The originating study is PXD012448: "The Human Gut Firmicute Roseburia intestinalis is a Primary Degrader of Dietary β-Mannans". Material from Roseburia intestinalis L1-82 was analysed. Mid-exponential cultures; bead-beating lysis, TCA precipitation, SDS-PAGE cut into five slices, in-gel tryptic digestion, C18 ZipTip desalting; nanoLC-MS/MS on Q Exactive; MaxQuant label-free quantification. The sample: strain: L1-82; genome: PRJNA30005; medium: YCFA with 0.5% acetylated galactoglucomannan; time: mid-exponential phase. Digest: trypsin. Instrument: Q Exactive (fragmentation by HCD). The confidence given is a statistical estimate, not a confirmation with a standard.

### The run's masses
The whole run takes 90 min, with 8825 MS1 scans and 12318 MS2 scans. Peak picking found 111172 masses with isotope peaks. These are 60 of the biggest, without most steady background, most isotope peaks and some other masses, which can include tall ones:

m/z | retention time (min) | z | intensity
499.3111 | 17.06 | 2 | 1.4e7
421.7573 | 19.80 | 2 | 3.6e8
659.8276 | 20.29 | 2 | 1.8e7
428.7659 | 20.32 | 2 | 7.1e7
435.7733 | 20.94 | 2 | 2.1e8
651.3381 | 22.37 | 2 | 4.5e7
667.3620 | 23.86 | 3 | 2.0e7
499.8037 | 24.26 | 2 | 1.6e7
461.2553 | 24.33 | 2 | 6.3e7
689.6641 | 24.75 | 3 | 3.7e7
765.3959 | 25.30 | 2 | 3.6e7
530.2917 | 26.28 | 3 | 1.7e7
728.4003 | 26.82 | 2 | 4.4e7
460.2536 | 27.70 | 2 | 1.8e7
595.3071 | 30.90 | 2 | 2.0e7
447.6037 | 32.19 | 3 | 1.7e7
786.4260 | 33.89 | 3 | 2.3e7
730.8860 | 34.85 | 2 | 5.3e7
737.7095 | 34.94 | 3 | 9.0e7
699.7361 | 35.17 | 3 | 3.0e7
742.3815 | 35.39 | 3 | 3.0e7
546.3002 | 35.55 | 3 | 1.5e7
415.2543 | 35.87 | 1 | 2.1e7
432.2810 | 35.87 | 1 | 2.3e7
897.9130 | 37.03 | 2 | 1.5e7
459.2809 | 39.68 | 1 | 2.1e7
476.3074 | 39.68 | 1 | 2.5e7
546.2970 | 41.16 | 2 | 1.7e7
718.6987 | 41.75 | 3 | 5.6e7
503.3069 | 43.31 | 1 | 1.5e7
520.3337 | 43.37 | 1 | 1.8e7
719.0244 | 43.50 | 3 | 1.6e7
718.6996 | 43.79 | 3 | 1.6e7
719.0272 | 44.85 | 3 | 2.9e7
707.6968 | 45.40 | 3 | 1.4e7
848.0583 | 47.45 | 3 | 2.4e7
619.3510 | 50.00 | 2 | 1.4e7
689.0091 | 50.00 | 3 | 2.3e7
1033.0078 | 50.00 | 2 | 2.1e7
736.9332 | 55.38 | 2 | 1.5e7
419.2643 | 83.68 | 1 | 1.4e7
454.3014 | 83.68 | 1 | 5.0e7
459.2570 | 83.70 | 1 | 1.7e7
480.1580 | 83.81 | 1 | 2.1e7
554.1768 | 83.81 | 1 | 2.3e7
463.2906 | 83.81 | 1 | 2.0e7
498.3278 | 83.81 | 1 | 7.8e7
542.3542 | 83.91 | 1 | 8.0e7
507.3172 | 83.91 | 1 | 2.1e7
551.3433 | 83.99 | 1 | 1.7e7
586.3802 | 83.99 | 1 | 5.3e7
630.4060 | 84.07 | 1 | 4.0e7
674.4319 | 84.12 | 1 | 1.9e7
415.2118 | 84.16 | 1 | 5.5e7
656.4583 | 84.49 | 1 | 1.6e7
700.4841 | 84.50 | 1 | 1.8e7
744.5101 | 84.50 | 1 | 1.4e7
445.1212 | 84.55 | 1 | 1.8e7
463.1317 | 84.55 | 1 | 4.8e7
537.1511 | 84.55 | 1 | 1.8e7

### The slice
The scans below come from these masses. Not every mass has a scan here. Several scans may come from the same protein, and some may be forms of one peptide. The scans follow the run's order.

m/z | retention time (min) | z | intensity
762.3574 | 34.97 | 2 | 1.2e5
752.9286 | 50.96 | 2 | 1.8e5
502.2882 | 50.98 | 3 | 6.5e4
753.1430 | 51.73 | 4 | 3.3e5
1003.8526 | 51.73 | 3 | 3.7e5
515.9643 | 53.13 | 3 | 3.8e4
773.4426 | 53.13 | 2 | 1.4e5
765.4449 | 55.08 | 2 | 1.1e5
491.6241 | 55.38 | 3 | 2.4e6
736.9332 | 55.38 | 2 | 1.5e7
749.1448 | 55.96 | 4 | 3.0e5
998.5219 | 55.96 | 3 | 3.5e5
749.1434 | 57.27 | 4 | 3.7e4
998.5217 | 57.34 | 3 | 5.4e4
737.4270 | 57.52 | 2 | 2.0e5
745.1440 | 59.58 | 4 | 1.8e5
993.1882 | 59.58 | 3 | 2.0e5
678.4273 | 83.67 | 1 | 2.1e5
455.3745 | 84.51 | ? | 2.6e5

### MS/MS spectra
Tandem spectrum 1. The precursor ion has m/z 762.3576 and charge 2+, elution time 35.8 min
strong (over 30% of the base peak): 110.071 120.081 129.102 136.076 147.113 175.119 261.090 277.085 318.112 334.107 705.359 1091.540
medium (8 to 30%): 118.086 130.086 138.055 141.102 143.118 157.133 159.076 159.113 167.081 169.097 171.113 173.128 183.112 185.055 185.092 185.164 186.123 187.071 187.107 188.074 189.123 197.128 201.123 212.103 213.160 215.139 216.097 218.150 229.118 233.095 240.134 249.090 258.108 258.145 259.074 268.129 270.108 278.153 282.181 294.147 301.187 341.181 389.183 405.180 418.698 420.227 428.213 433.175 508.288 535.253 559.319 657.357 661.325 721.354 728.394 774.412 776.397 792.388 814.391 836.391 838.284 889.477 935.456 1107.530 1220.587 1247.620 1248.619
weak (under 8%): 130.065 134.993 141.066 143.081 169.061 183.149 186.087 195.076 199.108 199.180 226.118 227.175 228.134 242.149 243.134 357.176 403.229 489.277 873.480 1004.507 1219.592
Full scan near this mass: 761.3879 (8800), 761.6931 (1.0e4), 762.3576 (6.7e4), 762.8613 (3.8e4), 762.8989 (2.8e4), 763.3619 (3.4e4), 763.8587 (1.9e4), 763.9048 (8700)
Marked peaks: y1-H2O = 129.102, b2 = 277.085, y1 = 147.113, y11 = 1091.540, b3 = 334.107, y7 = 705.359, y1-NH3 = 130.086, a2 = 249.090, a4 = 405.180, y8 = 776.397, y4 = 420.227, b2-H2O = 259.074, DAA internal = 258.108, y2 = 278.153, b3-CH4SO = 270.108, y5 = 535.253, b4 = 433.175, y13 isotope = 1248.619, y13 = 1247.620, y9 = 889.477, IAG internal = 242.149, DIAG internal = 357.176, y10 = 1004.507
Rank 1: M[Oxidation]EGVSDIAGIDAAMK
How sure: 0.99
Not ruled out: none in contention
Source protein: 3-hydroxybutyryl-CoA dehydrogenase (hbd, A0AAQ2UA55)

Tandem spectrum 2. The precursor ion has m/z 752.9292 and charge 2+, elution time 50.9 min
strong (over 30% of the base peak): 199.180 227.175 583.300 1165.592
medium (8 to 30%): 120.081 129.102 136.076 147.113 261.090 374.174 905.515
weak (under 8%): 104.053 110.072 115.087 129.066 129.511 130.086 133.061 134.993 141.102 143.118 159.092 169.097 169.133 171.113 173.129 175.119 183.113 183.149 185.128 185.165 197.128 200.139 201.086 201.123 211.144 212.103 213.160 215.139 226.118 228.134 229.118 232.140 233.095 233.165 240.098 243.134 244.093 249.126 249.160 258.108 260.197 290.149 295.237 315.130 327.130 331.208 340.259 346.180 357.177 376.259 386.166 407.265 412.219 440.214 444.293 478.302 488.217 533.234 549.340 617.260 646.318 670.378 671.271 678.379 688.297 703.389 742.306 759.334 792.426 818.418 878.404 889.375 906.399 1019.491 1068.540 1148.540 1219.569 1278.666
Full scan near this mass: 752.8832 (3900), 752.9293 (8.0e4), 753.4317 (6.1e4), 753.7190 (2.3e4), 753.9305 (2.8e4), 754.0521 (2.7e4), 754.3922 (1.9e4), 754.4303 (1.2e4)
Marked peaks: b2 = 227.175, a2 = 199.180, y10 = 1165.592, y10^2 = 583.300, PM[Dioxidation] internal = 261.090, Imm-F = 120.081, y1-H2O = 129.102, y1 = 147.113, IPM[Dioxidation] internal = 374.174, y8 = 905.515, PM[Dioxidation]-CO internal = 233.095, y1-NH3 = 130.086, y9 = 1068.540, PM[Dioxidation]INE internal = 617.260, y7 = 792.426, y2 = 260.197, PM[Dioxidation]INEA internal = 688.297, y5 = 549.340, PM[Dioxidation]IN internal = 488.217, y4 = 478.302, y3 = 407.265, b3 = 340.259, NEA internal = 315.130, IN internal = 228.134, NE internal = 244.093, IP internal = 211.144, INE internal = 357.177, NEAA internal = 386.166, y6 = 678.379, y11 = 1278.666, IP-CO internal = 183.149, IN-CO internal = 200.139, Imm-M = 104.053, AAF internal = 290.149, EA internal = 201.086
Rank 1: ILIPM[Dioxidation]INEAAFIK
How sure: 0.90
Not ruled out: none in contention
Source protein: 3-hydroxybutyryl-CoA dehydrogenase (hbd, A0AAQ2UA55)

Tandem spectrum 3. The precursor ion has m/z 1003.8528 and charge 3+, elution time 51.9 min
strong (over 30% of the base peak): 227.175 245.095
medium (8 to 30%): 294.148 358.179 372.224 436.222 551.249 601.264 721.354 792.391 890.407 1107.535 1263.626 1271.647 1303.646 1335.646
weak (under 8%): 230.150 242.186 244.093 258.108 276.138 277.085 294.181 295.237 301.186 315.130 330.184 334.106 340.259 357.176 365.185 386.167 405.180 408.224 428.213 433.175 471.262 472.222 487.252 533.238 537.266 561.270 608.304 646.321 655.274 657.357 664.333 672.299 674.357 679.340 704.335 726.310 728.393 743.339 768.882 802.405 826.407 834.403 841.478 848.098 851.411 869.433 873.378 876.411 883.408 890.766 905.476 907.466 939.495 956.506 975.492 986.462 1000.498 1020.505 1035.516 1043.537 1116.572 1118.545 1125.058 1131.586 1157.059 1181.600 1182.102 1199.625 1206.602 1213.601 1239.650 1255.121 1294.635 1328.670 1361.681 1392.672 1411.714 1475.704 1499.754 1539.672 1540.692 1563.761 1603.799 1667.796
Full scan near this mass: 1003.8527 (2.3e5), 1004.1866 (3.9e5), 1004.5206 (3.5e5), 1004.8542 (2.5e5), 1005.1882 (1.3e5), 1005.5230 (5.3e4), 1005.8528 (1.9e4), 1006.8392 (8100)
Relative to scan 2, this peptide measures about 1504.69 Da heavier. Recurring here: that scan's b2 and b3. Shifted by that mass, divided by the ion's charge: scan 2's y10^2 to 1335.646 (y25^2 here).
Marked peaks: b2 = 227.175, y4 = 436.222, y11 = 1107.535, y25-CH4SO^2 = 1303.646, y8 = 792.391, y5 = 551.249, y7 = 721.354, y2 = 294.148, y4-CH4SO = 372.224, y25^2 = 1335.646, y13 = 1263.626, y9 = 905.476, y3 = 365.185, y11-CH4SO = 1043.537, y8-CH4SO = 728.393, y7-CH4SO = 657.357, y25^3 = 890.766, y5-CH4SO = 487.252, y9-CH4SO = 841.478, y14 = 1392.672, b3 = 340.259, y10 = 1020.505, y16^2 = 826.407, y14-CH4SO = 1328.670, y13-CH4SO = 1199.625, NEAA internal = 386.167, INE internal = 357.176, y2-CH4SO = 230.150, y5-H2O = 533.238, NEA internal = 315.130, y3-CH4SO = 301.186, y12 = 1206.602, NE internal = 244.093, y6-H2O = 646.321, b8 = 956.506, y2-H2O = 276.138, y6 = 664.333, INEA internal = 428.213, y7-NH3 = 704.335, DAA internal = 258.108, IK internal = 242.186
Rank 1: ILIPM[Dioxidation]INEAAFIKMEGVSDIAGIDAAM[Oxidation]K
How sure: 0.85
Not ruled out: none in contention
Source protein: 3-hydroxybutyryl-CoA dehydrogenase (hbd, A0AAQ2UA55)

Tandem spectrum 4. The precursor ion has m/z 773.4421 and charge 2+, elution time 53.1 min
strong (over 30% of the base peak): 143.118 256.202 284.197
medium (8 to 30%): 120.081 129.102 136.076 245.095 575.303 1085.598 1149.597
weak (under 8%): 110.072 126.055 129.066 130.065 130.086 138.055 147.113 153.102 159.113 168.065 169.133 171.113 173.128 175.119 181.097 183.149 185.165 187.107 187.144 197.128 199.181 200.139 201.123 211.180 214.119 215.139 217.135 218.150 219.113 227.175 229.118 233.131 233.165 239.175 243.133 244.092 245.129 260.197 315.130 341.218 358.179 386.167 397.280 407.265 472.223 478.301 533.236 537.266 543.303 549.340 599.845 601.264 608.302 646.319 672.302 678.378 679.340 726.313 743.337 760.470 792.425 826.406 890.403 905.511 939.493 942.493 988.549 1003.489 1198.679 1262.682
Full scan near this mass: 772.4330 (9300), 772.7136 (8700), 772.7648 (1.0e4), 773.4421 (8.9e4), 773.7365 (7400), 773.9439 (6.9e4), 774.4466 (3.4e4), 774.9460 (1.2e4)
Compared with scan 2, the neutral mass is about 41.03 Da heavier. Recurring here: that scan's y1, y2, y3, y4, y5, y6, y7 and y8.
Marked peaks: a2 = 256.202, a1 = 143.118, b2 = 284.197, y10-CH4SO = 1085.598, y10 = 1149.597, y1-H2O = 129.102, Imm-F = 120.081, PM[Oxidation] internal = 245.095, y10^2 = 575.303, y1 = 147.113, b3 = 397.280, IPM[Oxidation] internal = 358.179, y10-CH4SO^2 = 543.303, y11-CH4SO = 1198.679, y8 = 905.511, y11 = 1262.682, y7 = 792.425, y5 = 549.340, PM[Oxidation]INE internal = 601.264, y1-NH3 = 130.086, LI-CO internal = 199.181, PM[Oxidation]IN internal = 472.223, y2 = 260.197, b1 = 171.113, NEAA internal = 386.167, y3 = 407.265, y4 = 478.301, PM[Oxidation]INEA internal = 672.302, LI internal = 227.175, NE internal = 244.092, y6 = 678.378, NEA internal = 315.130, AF internal = 219.113, y9-CH4SO = 988.549
Rank 1: [Carbamidomethyl]-ILIPM[Oxidation]INEAAFIK
How sure: 0.85
Not ruled out: none in contention
Source protein: 3-hydroxybutyryl-CoA dehydrogenase (hbd, A0AAQ2UA55)

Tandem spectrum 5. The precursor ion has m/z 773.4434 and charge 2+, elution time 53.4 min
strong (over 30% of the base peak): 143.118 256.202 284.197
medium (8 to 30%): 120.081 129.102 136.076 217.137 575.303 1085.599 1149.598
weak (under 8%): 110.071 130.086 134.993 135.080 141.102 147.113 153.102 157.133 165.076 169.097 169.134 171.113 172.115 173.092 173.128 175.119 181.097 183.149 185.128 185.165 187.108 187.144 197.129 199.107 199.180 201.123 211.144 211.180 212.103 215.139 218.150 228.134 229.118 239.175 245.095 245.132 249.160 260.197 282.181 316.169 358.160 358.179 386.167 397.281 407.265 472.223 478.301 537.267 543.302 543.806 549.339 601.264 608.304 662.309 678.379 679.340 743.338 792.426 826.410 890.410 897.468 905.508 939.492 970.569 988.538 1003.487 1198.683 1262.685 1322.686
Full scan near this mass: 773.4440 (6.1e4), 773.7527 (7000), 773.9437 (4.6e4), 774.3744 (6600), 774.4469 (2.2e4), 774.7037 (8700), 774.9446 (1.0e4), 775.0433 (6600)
Same precursor as scan 4 and at about the same time. Recurring here: scan 4's y4, y5, y6, y7, y8, y10, y10^2 and y11.
Marked peaks: a2 = 256.202, a1 = 143.118, b2 = 284.197, y10-CH4SO = 1085.599, y10 = 1149.598, Imm-F = 120.081, y10^2 = 575.303, y1-H2O = 129.102, PM[Oxidation] internal = 245.095, IP-CO internal = 183.149, y1 = 147.113, IPM[Oxidation] internal = 358.179, b3 = 397.281, IP internal = 211.144, y11-CH4SO = 1198.683, y1-NH3 = 130.086, y7 = 792.426, y11 = 1262.685, y10-CH4SO^2 isotope = 543.806, b1 = 171.113, y4 = 478.301, y8 = 905.508, y2 = 260.197, y5 = 549.339, y3 = 407.265, y10-CH4SO^2 = 543.302, PM[Oxidation]IN internal = 472.223, PM[Oxidation]INE internal = 601.264, NEAA internal = 386.167, y6 = 678.379, IN internal = 228.134
Rank 1: [Carbamidomethyl]-ILIPM[Oxidation]INEAAFIK
How sure: 0.85
Not ruled out: none in contention
Source protein: 3-hydroxybutyryl-CoA dehydrogenase (hbd, A0AAQ2UA55)

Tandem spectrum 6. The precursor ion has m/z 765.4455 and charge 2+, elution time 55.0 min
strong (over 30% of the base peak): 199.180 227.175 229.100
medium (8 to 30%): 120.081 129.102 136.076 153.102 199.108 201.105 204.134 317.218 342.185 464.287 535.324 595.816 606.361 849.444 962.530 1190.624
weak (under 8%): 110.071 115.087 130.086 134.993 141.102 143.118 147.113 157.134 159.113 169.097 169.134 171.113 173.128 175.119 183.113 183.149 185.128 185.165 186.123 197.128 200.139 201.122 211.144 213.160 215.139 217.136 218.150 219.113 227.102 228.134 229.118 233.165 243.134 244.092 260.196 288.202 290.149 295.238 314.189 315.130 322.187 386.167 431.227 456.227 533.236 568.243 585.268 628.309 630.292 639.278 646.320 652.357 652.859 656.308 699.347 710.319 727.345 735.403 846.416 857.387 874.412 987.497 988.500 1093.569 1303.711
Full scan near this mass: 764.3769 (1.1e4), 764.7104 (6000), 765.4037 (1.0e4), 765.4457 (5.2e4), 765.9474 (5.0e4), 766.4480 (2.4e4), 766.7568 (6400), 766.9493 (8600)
Marked peaks: no assignments
Rank 1: unknown

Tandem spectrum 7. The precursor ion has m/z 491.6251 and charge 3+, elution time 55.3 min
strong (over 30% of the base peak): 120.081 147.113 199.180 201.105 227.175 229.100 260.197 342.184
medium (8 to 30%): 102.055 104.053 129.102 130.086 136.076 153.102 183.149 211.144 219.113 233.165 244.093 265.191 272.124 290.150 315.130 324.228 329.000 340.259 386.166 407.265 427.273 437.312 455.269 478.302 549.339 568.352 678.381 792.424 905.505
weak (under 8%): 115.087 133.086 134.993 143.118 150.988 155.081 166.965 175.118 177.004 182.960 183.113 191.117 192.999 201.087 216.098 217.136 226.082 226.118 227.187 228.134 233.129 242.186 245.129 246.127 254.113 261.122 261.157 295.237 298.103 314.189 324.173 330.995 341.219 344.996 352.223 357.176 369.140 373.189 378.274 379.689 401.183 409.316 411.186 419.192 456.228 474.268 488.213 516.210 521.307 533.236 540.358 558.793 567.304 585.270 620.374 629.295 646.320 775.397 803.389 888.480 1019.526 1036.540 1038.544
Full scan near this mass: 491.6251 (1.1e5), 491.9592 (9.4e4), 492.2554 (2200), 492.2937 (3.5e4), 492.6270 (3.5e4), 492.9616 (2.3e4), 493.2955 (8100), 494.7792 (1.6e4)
Against scan 2, this peptide measures about 31.99 Da lighter. Shared peaks include scan 2's y1, y2, y3, y4, y5, y6, y7 and y8. Shifted by that mass, divided by the ion's charge: that scan's y9 to 1036.540, y10^2 to 567.304.
Marked peaks: b2 = 227.175, a2 = 199.180, PM internal = 229.100, Imm-F = 120.081, y1 = 147.113, PM-CO internal = 201.105, IPM internal = 342.184, y2 = 260.197, y4 = 478.302, y7 = 792.424, LIPM internal = 455.269, y1-H2O = 129.102, y5 = 549.339, y3 = 407.265, Imm-M = 104.053, AAF internal = 290.150, LIP internal = 324.228, y1-NH3 = 130.086, b4 = 437.312, Imm-E = 102.055, b3 = 340.259, NE internal = 244.093, NEAA internal = 386.166, NEA internal = 315.130, IP internal = 211.144, y6 = 678.381, b5 = 568.352, IP-CO internal = 183.149, FI-CO internal = 233.165, AF internal = 219.113, EAA internal = 272.124, y8 = 905.505, PMIN internal = 456.228, FI internal = 261.157, IN internal = 228.134, y7-NH3 = 775.397, AF-CO internal = 191.117, y9 = 1036.540, y8-NH3 = 888.480, NE-H2O internal = 226.082, y10^2 = 567.304, EAAF internal = 419.192, EA internal = 201.087, PMINE internal = 585.270, a4 = 409.316, y10-NH3^2 = 558.793, a5 = 540.358, EAA-H2O internal = 254.113, y2-H2O = 242.186, INE internal = 357.176, y9-NH3 = 1019.526, MINE internal = 488.213, NE-CO internal = 216.098
Rank 1: ILIPMINEAAFIK
How sure: 0.99
Not ruled out: none in contention
Source protein: 3-hydroxybutyryl-CoA dehydrogenase (hbd, A0AAQ2UA55)

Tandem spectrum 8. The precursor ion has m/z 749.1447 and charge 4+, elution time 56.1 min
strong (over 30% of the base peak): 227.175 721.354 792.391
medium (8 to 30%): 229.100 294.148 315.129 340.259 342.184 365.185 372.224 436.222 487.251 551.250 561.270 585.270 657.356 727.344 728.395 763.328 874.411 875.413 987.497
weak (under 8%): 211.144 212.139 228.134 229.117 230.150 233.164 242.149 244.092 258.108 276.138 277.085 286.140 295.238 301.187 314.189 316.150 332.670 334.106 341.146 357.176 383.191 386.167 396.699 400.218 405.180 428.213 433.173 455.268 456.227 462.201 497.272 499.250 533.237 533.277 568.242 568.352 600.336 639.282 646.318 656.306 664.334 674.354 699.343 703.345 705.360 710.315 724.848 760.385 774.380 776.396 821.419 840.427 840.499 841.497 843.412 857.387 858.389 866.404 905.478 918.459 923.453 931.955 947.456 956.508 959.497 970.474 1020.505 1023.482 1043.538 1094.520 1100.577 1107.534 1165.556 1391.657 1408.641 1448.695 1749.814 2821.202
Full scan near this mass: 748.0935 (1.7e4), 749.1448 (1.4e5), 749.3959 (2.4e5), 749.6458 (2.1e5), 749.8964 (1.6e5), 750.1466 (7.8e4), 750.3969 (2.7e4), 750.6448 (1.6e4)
Compared with scan 3, this peptide measures about 15.99 Da lighter. Shared peaks include that scan's y4, y5, y6, y7, y8, y9, y10 and y11.
Marked peaks: b2 = 227.175, y7 = 721.354, y8 = 792.391, y7-CH4SO = 657.356, y5 = 551.250, PM internal = 229.100, y8-CH4SO = 728.395, IPM internal = 342.184, y4 = 436.222, y2 = 294.148, b3 = 340.259, y5-CH4SO = 487.251, PMINE internal = 585.270, y3 = 365.185, y4-CH4SO = 372.224, NEA internal = 315.129, PMIN internal = 456.227, y6 = 664.334, INE internal = 357.176, PMINEA internal = 656.306, NEAA internal = 386.167, INEA internal = 428.213, y2-CH4SO = 230.150, y9 = 905.478, y3-CH4SO = 301.187, NE internal = 244.092, b5 = 568.352, y11 = 1107.534, EGV internal = 286.140, y5-H2O = 533.237, DI internal = 229.117, DAA internal = 258.108, y11-CH4SO = 1043.538, y8^2 = 396.699, LIPM internal = 455.268, M[Oxidation]EG internal = 334.106, KM[Oxidation]EG internal = 462.201, M[Oxidation]EGV internal = 433.173, y6-CH4SO = 600.336, y8-H2O = 774.380, KM[Oxidation]E internal = 405.180, y2-H2O = 276.138, IP internal = 211.144, y10 = 1020.505, SDI internal = 316.150, IN internal = 228.134, IAG internal = 242.149, y10-CH4SO = 956.508, M[Oxidation]E internal = 277.085, y6^2 = 332.670, y6-H2O = 646.318, y7-H2O = 703.345
Rank 1: ILIPMINEAAFIKM[Oxidation]EGVSDIAGIDAAM[Oxidation]K
How sure: 0.85
Not ruled out: none in contention
Source protein: 3-hydroxybutyryl-CoA dehydrogenase (hbd, A0AAQ2UA55)

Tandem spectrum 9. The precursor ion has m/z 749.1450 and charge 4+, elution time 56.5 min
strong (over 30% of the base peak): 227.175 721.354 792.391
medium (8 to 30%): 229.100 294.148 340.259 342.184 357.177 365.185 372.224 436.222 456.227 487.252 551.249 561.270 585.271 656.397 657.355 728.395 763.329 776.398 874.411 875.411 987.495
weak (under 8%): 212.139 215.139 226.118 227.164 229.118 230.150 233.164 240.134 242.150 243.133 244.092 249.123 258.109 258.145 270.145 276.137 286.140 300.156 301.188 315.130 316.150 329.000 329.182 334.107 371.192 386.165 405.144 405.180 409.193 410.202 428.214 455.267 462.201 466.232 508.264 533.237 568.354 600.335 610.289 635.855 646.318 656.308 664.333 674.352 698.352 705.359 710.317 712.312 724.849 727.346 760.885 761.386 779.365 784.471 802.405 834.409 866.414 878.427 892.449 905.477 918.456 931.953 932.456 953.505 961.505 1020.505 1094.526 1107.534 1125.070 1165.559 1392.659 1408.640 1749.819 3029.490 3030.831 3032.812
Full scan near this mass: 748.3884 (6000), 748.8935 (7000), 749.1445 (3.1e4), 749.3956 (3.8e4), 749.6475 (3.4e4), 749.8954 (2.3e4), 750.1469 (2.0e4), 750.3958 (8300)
The same precursor as scan 8 and at about the same time. The peaks in common include that scan's y4, y5, y6, y7, y8, y9, y10 and y11.
Marked peaks: b2 = 227.175, y7 = 721.354, y8 = 792.391, y5 = 551.249, y7-CH4SO = 657.355, PM internal = 229.100, y8-CH4SO = 728.395, y2 = 294.148, y4 = 436.222, IPM internal = 342.184, b3 = 340.259, y4-CH4SO = 372.224, y5-CH4SO = 487.252, PMINE internal = 585.271, INE internal = 357.177, y3 = 365.185, PMIN internal = 456.227, DI internal = 229.118, INEA internal = 428.214, PMINEA internal = 656.308, NEA internal = 315.130, y11 = 1107.534, IAG internal = 242.150, EGV internal = 286.140, NE internal = 244.092, y6 = 664.333, y9 = 905.477, DAA internal = 258.109, y2-CH4SO = 230.150, NEAA internal = 386.165, y6-CH4SO = 600.335, y16-CH4SO^2 = 802.405, DIA internal = 300.156, KM[Oxidation]E internal = 405.180, KM[Oxidation]EG internal = 462.201, SDI internal = 316.150, y3-CH4SO = 301.188, b5 = 568.354, y2-H2O = 276.137, y10 = 1020.505, y5-H2O = 533.237, y16^2 = 834.409, M[Oxidation]EG internal = 334.107, y14 = 1392.659, LIPM internal = 455.267, DAAM[Oxidation] internal = 405.144, y6-H2O = 646.318, IDAA internal = 371.192
Rank 1: ILIPMINEAAFIKM[Oxidation]EGVSDIAGIDAAM[Oxidation]K
How sure: 0.98
Not ruled out: none in contention
Source protein: 3-hydroxybutyryl-CoA dehydrogenase (hbd, A0AAQ2UA55)

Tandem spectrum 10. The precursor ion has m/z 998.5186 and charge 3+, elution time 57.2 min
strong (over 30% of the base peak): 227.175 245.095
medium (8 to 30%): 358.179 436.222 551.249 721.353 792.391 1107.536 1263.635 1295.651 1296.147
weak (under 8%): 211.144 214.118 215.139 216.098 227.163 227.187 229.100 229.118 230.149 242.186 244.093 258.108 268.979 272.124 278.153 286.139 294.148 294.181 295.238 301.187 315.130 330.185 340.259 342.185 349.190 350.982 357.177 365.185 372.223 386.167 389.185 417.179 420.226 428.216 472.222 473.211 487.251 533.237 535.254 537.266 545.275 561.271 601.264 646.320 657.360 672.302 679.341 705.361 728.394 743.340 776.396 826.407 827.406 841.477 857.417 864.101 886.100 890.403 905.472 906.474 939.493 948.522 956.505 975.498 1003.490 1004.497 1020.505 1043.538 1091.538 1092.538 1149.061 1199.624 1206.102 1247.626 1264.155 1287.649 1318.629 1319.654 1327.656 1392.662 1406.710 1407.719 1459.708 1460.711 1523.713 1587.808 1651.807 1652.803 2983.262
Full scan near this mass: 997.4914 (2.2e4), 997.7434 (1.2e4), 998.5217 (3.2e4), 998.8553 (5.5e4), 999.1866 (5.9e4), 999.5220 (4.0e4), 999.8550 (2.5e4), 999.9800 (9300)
The same neutral mass as scan 8, at another charge. A modification may sit on another residue here, which would move the fragments between the two sites. Recurring here: that scan's y3, y4, y5, y7, y8, y9, y10 and y11.
Marked peaks: b2 = 227.175, PM[Oxidation] internal = 245.095, y25-CH4SO^2 isotope = 1296.147, IPM[Oxidation] internal = 358.179, y7 = 721.353, y8 = 792.391, y5 = 551.249, y4 = 436.222, y11 = 1107.536, y25-CH4SO^2 = 1295.651, y13 = 1263.635, y2 = 294.148, y25^2 = 1327.656, PM[Oxidation]IN internal = 472.222, PM[Oxidation]INE internal = 601.264, y4-CH4SO = 372.223, y7-CH4SO = 657.360, y5-CH4SO = 487.251, y8-CH4SO = 728.394, y3 = 365.185, INE internal = 357.177, y11-CH4SO = 1043.538, y14 = 1392.662, y13-CH4SO = 1199.624, y15 = 1523.713, y9 isotope = 906.474, y16 isotope = 1652.803, NEA internal = 315.130, y15-CH4SO isotope = 1460.711, y9 = 905.472, y16^2 = 826.407, b3 = 340.259, y15-CH4SO = 1459.708, NE-CO internal = 216.098, IP internal = 211.144, NE internal = 244.093, y10 = 1020.505, y16 = 1651.807, y5-H2O = 533.237, DI internal = 229.118, NEAA internal = 386.167, IK internal = 242.186, PM[Oxidation]INEA internal = 672.302, y3-CH4SO = 301.187, DAA internal = 258.108, y16-CH4SO = 1587.808, y2-CH4SO = 230.149, INEA internal = 428.216, y9-CH4SO = 841.477, KME internal = 389.185, y10-CH4SO = 956.505, y6-H2O = 646.320, EAA internal = 272.124, EGV internal = 286.139, MEGV internal = 417.179, y22^2 = 1149.061
Rank 1: ILIPM[Oxidation]INEAAFIKMEGVSDIAGIDAAM[Oxidation]K
How sure: 0.99
Not ruled out: none in contention
Source protein: 3-hydroxybutyryl-CoA dehydrogenase (hbd, A0AAQ2UA55)

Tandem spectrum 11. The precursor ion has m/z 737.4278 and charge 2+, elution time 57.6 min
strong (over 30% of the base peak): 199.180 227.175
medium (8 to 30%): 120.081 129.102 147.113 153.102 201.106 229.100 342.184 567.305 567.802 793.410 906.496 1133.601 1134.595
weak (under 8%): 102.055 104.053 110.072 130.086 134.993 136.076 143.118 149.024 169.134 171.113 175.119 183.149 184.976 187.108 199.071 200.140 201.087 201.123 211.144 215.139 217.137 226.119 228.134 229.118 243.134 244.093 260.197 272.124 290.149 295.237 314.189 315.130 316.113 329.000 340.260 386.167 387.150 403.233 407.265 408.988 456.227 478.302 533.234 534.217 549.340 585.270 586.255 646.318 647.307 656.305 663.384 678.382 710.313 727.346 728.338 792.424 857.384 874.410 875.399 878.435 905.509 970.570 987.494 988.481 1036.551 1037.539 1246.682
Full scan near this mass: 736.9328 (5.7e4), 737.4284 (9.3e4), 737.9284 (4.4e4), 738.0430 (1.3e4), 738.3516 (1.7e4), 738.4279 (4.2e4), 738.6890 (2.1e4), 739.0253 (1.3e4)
Marked peaks: b2 = 227.175, a2 = 199.180, PM internal = 229.100, y10 isotope = 1134.595, PM-CO internal = 201.106, y10 = 1133.601, Imm-F = 120.081, y10^2 isotope = 567.802, y1-H2O = 129.102, y1 = 147.113, y10^2 = 567.305, IPM internal = 342.184, y6 = 678.382, y7 = 792.424, y5 = 549.340, y8 = 905.509, y2 = 260.197, y4 = 478.302, y1-NH3 = 130.086, y3 = 407.265, IP-CO internal = 183.149, Imm-E = 102.055, y9 = 1036.551, b3 = 340.260, IP internal = 211.144, PMINE internal = 585.270, NEAA internal = 386.167, IN internal = 228.134, PMINEA internal = 656.305, EAA internal = 272.124, NEA internal = 315.130, AAF internal = 290.149, y11 = 1246.682, PMIN internal = 456.227, Imm-M = 104.053, NE internal = 244.093, EA internal = 201.087, AAFI internal = 403.233, IN-CO internal = 200.140
Rank 1: ILIPMINEAAFIK as its M+1 isotope
How sure: 0.80
Not ruled out: ILIPMIN[Deamidated]EAAFIK (0.05)
Source protein: 3-hydroxybutyryl-CoA dehydrogenase (hbd, A0AAQ2UA55)

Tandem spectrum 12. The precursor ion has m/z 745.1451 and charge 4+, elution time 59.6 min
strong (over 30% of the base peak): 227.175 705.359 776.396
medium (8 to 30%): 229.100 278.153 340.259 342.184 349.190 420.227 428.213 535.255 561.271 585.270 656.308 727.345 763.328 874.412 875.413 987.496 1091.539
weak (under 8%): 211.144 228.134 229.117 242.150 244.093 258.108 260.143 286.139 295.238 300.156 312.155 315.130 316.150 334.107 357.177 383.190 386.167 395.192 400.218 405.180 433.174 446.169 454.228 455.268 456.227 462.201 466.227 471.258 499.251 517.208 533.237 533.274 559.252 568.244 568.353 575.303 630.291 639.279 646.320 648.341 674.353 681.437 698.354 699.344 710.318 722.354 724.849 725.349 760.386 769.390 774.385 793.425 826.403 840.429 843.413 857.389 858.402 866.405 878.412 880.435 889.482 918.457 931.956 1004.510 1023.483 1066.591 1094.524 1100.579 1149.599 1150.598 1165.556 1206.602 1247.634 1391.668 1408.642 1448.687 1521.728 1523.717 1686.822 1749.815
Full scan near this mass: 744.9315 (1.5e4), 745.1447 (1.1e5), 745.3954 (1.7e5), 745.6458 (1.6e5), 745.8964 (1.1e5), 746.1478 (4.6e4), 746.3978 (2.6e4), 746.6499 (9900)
Against scan 10, the neutral mass is about 15.98 Da lighter. The peaks in common include scan 10's b2, b3, y15 and y16^2. Moved by the same mass: scan 10's y5 to 535.255, y7 to 705.359, y8 to 776.396, y9 to 889.482, y10 to 1004.510.
Marked peaks: b2 = 227.175, y7 = 705.359, y8 = 776.396, PM internal = 229.100, y5 = 535.255, y4 = 420.227, y2 = 278.153, y3 = 349.190, IPM internal = 342.184, b3 = 340.259, y11 = 1091.539, INEA internal = 428.213, PMINE internal = 585.270, PMINEA internal = 656.308, y6 = 648.341, INE internal = 357.177, NEA internal = 315.130, NEAA internal = 386.167, DAA internal = 258.108, PMIN internal = 456.227, y9 = 889.482, y10 = 1004.510, EGV internal = 286.139, NE internal = 244.093, b5 = 568.353, LIPM internal = 455.268, DI internal = 229.117, KM[Oxidation]EG internal = 462.201, b6 = 681.437, DIA internal = 300.156, M[Oxidation]EGV internal = 433.174, KM[Oxidation]E internal = 405.180, b10 = 1066.591, SDI internal = 316.150, y13 = 1247.634, IP internal = 211.144, IAG internal = 242.150, y2-H2O = 260.143, IN internal = 228.134, M[Oxidation]EG internal = 334.107, y15 = 1523.717, y16^2 = 826.403
Rank 1: ILIPMINEAAFIKM[Oxidation]EGVSDIAGIDAAMK
How sure: 0.99
Not ruled out: none in contention
Source protein: 3-hydroxybutyryl-CoA dehydrogenase (hbd, A0AAQ2UA55)

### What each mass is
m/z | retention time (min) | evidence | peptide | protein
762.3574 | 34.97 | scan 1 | M[Oxidation]EGVSDIAGIDAAMK | hbd
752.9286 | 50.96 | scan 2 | ILIPM[Dioxidation]INEAAFIK | hbd
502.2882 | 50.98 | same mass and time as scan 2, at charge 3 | ILIPM[Dioxidation]INEAAFIK | hbd
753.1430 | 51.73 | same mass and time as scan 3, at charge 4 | ILIPM[Dioxidation]INEAAFIKMEGVSDIAGIDAAM[Oxidation]K | hbd
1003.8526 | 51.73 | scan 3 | ILIPM[Dioxidation]INEAAFIKMEGVSDIAGIDAAM[Oxidation]K | hbd
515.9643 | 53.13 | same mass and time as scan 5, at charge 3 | [Carbamidomethyl]-ILIPM[Oxidation]INEAAFIK | hbd
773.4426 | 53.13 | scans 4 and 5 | [Carbamidomethyl]-ILIPM[Oxidation]INEAAFIK | hbd
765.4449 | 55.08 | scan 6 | unassigned | -
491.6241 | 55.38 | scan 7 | ILIPMINEAAFIK | hbd
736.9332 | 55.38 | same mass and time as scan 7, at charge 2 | ILIPMINEAAFIK | hbd
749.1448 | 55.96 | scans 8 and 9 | ILIPMINEAAFIKM[Oxidation]EGVSDIAGIDAAM[Oxidation]K | hbd
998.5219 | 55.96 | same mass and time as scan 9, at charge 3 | ILIPMINEAAFIKM[Oxidation]EGVSDIAGIDAAM[Oxidation]K | hbd
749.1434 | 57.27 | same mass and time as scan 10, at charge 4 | ILIPM[Oxidation]INEAAFIKMEGVSDIAGIDAAM[Oxidation]K | hbd
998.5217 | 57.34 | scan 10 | ILIPM[Oxidation]INEAAFIKMEGVSDIAGIDAAM[Oxidation]K | hbd
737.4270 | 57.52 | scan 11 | ILIPMINEAAFIK as its M+1 isotope (uncertain) | hbd
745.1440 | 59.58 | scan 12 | ILIPMINEAAFIKM[Oxidation]EGVSDIAGIDAAMK | hbd
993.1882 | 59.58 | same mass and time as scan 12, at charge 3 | ILIPMINEAAFIKM[Oxidation]EGVSDIAGIDAAMK | hbd
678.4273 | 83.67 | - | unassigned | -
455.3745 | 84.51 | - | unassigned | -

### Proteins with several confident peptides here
- Scans 1, 2, 3, 4, 5, 7, 8, 9, 10, 11 and 12: 3 peptides of 3-hydroxybutyryl-CoA dehydrogenase (hbd, A0AAQ2UA55). These scans cover residues 188-215 of its 290 residues.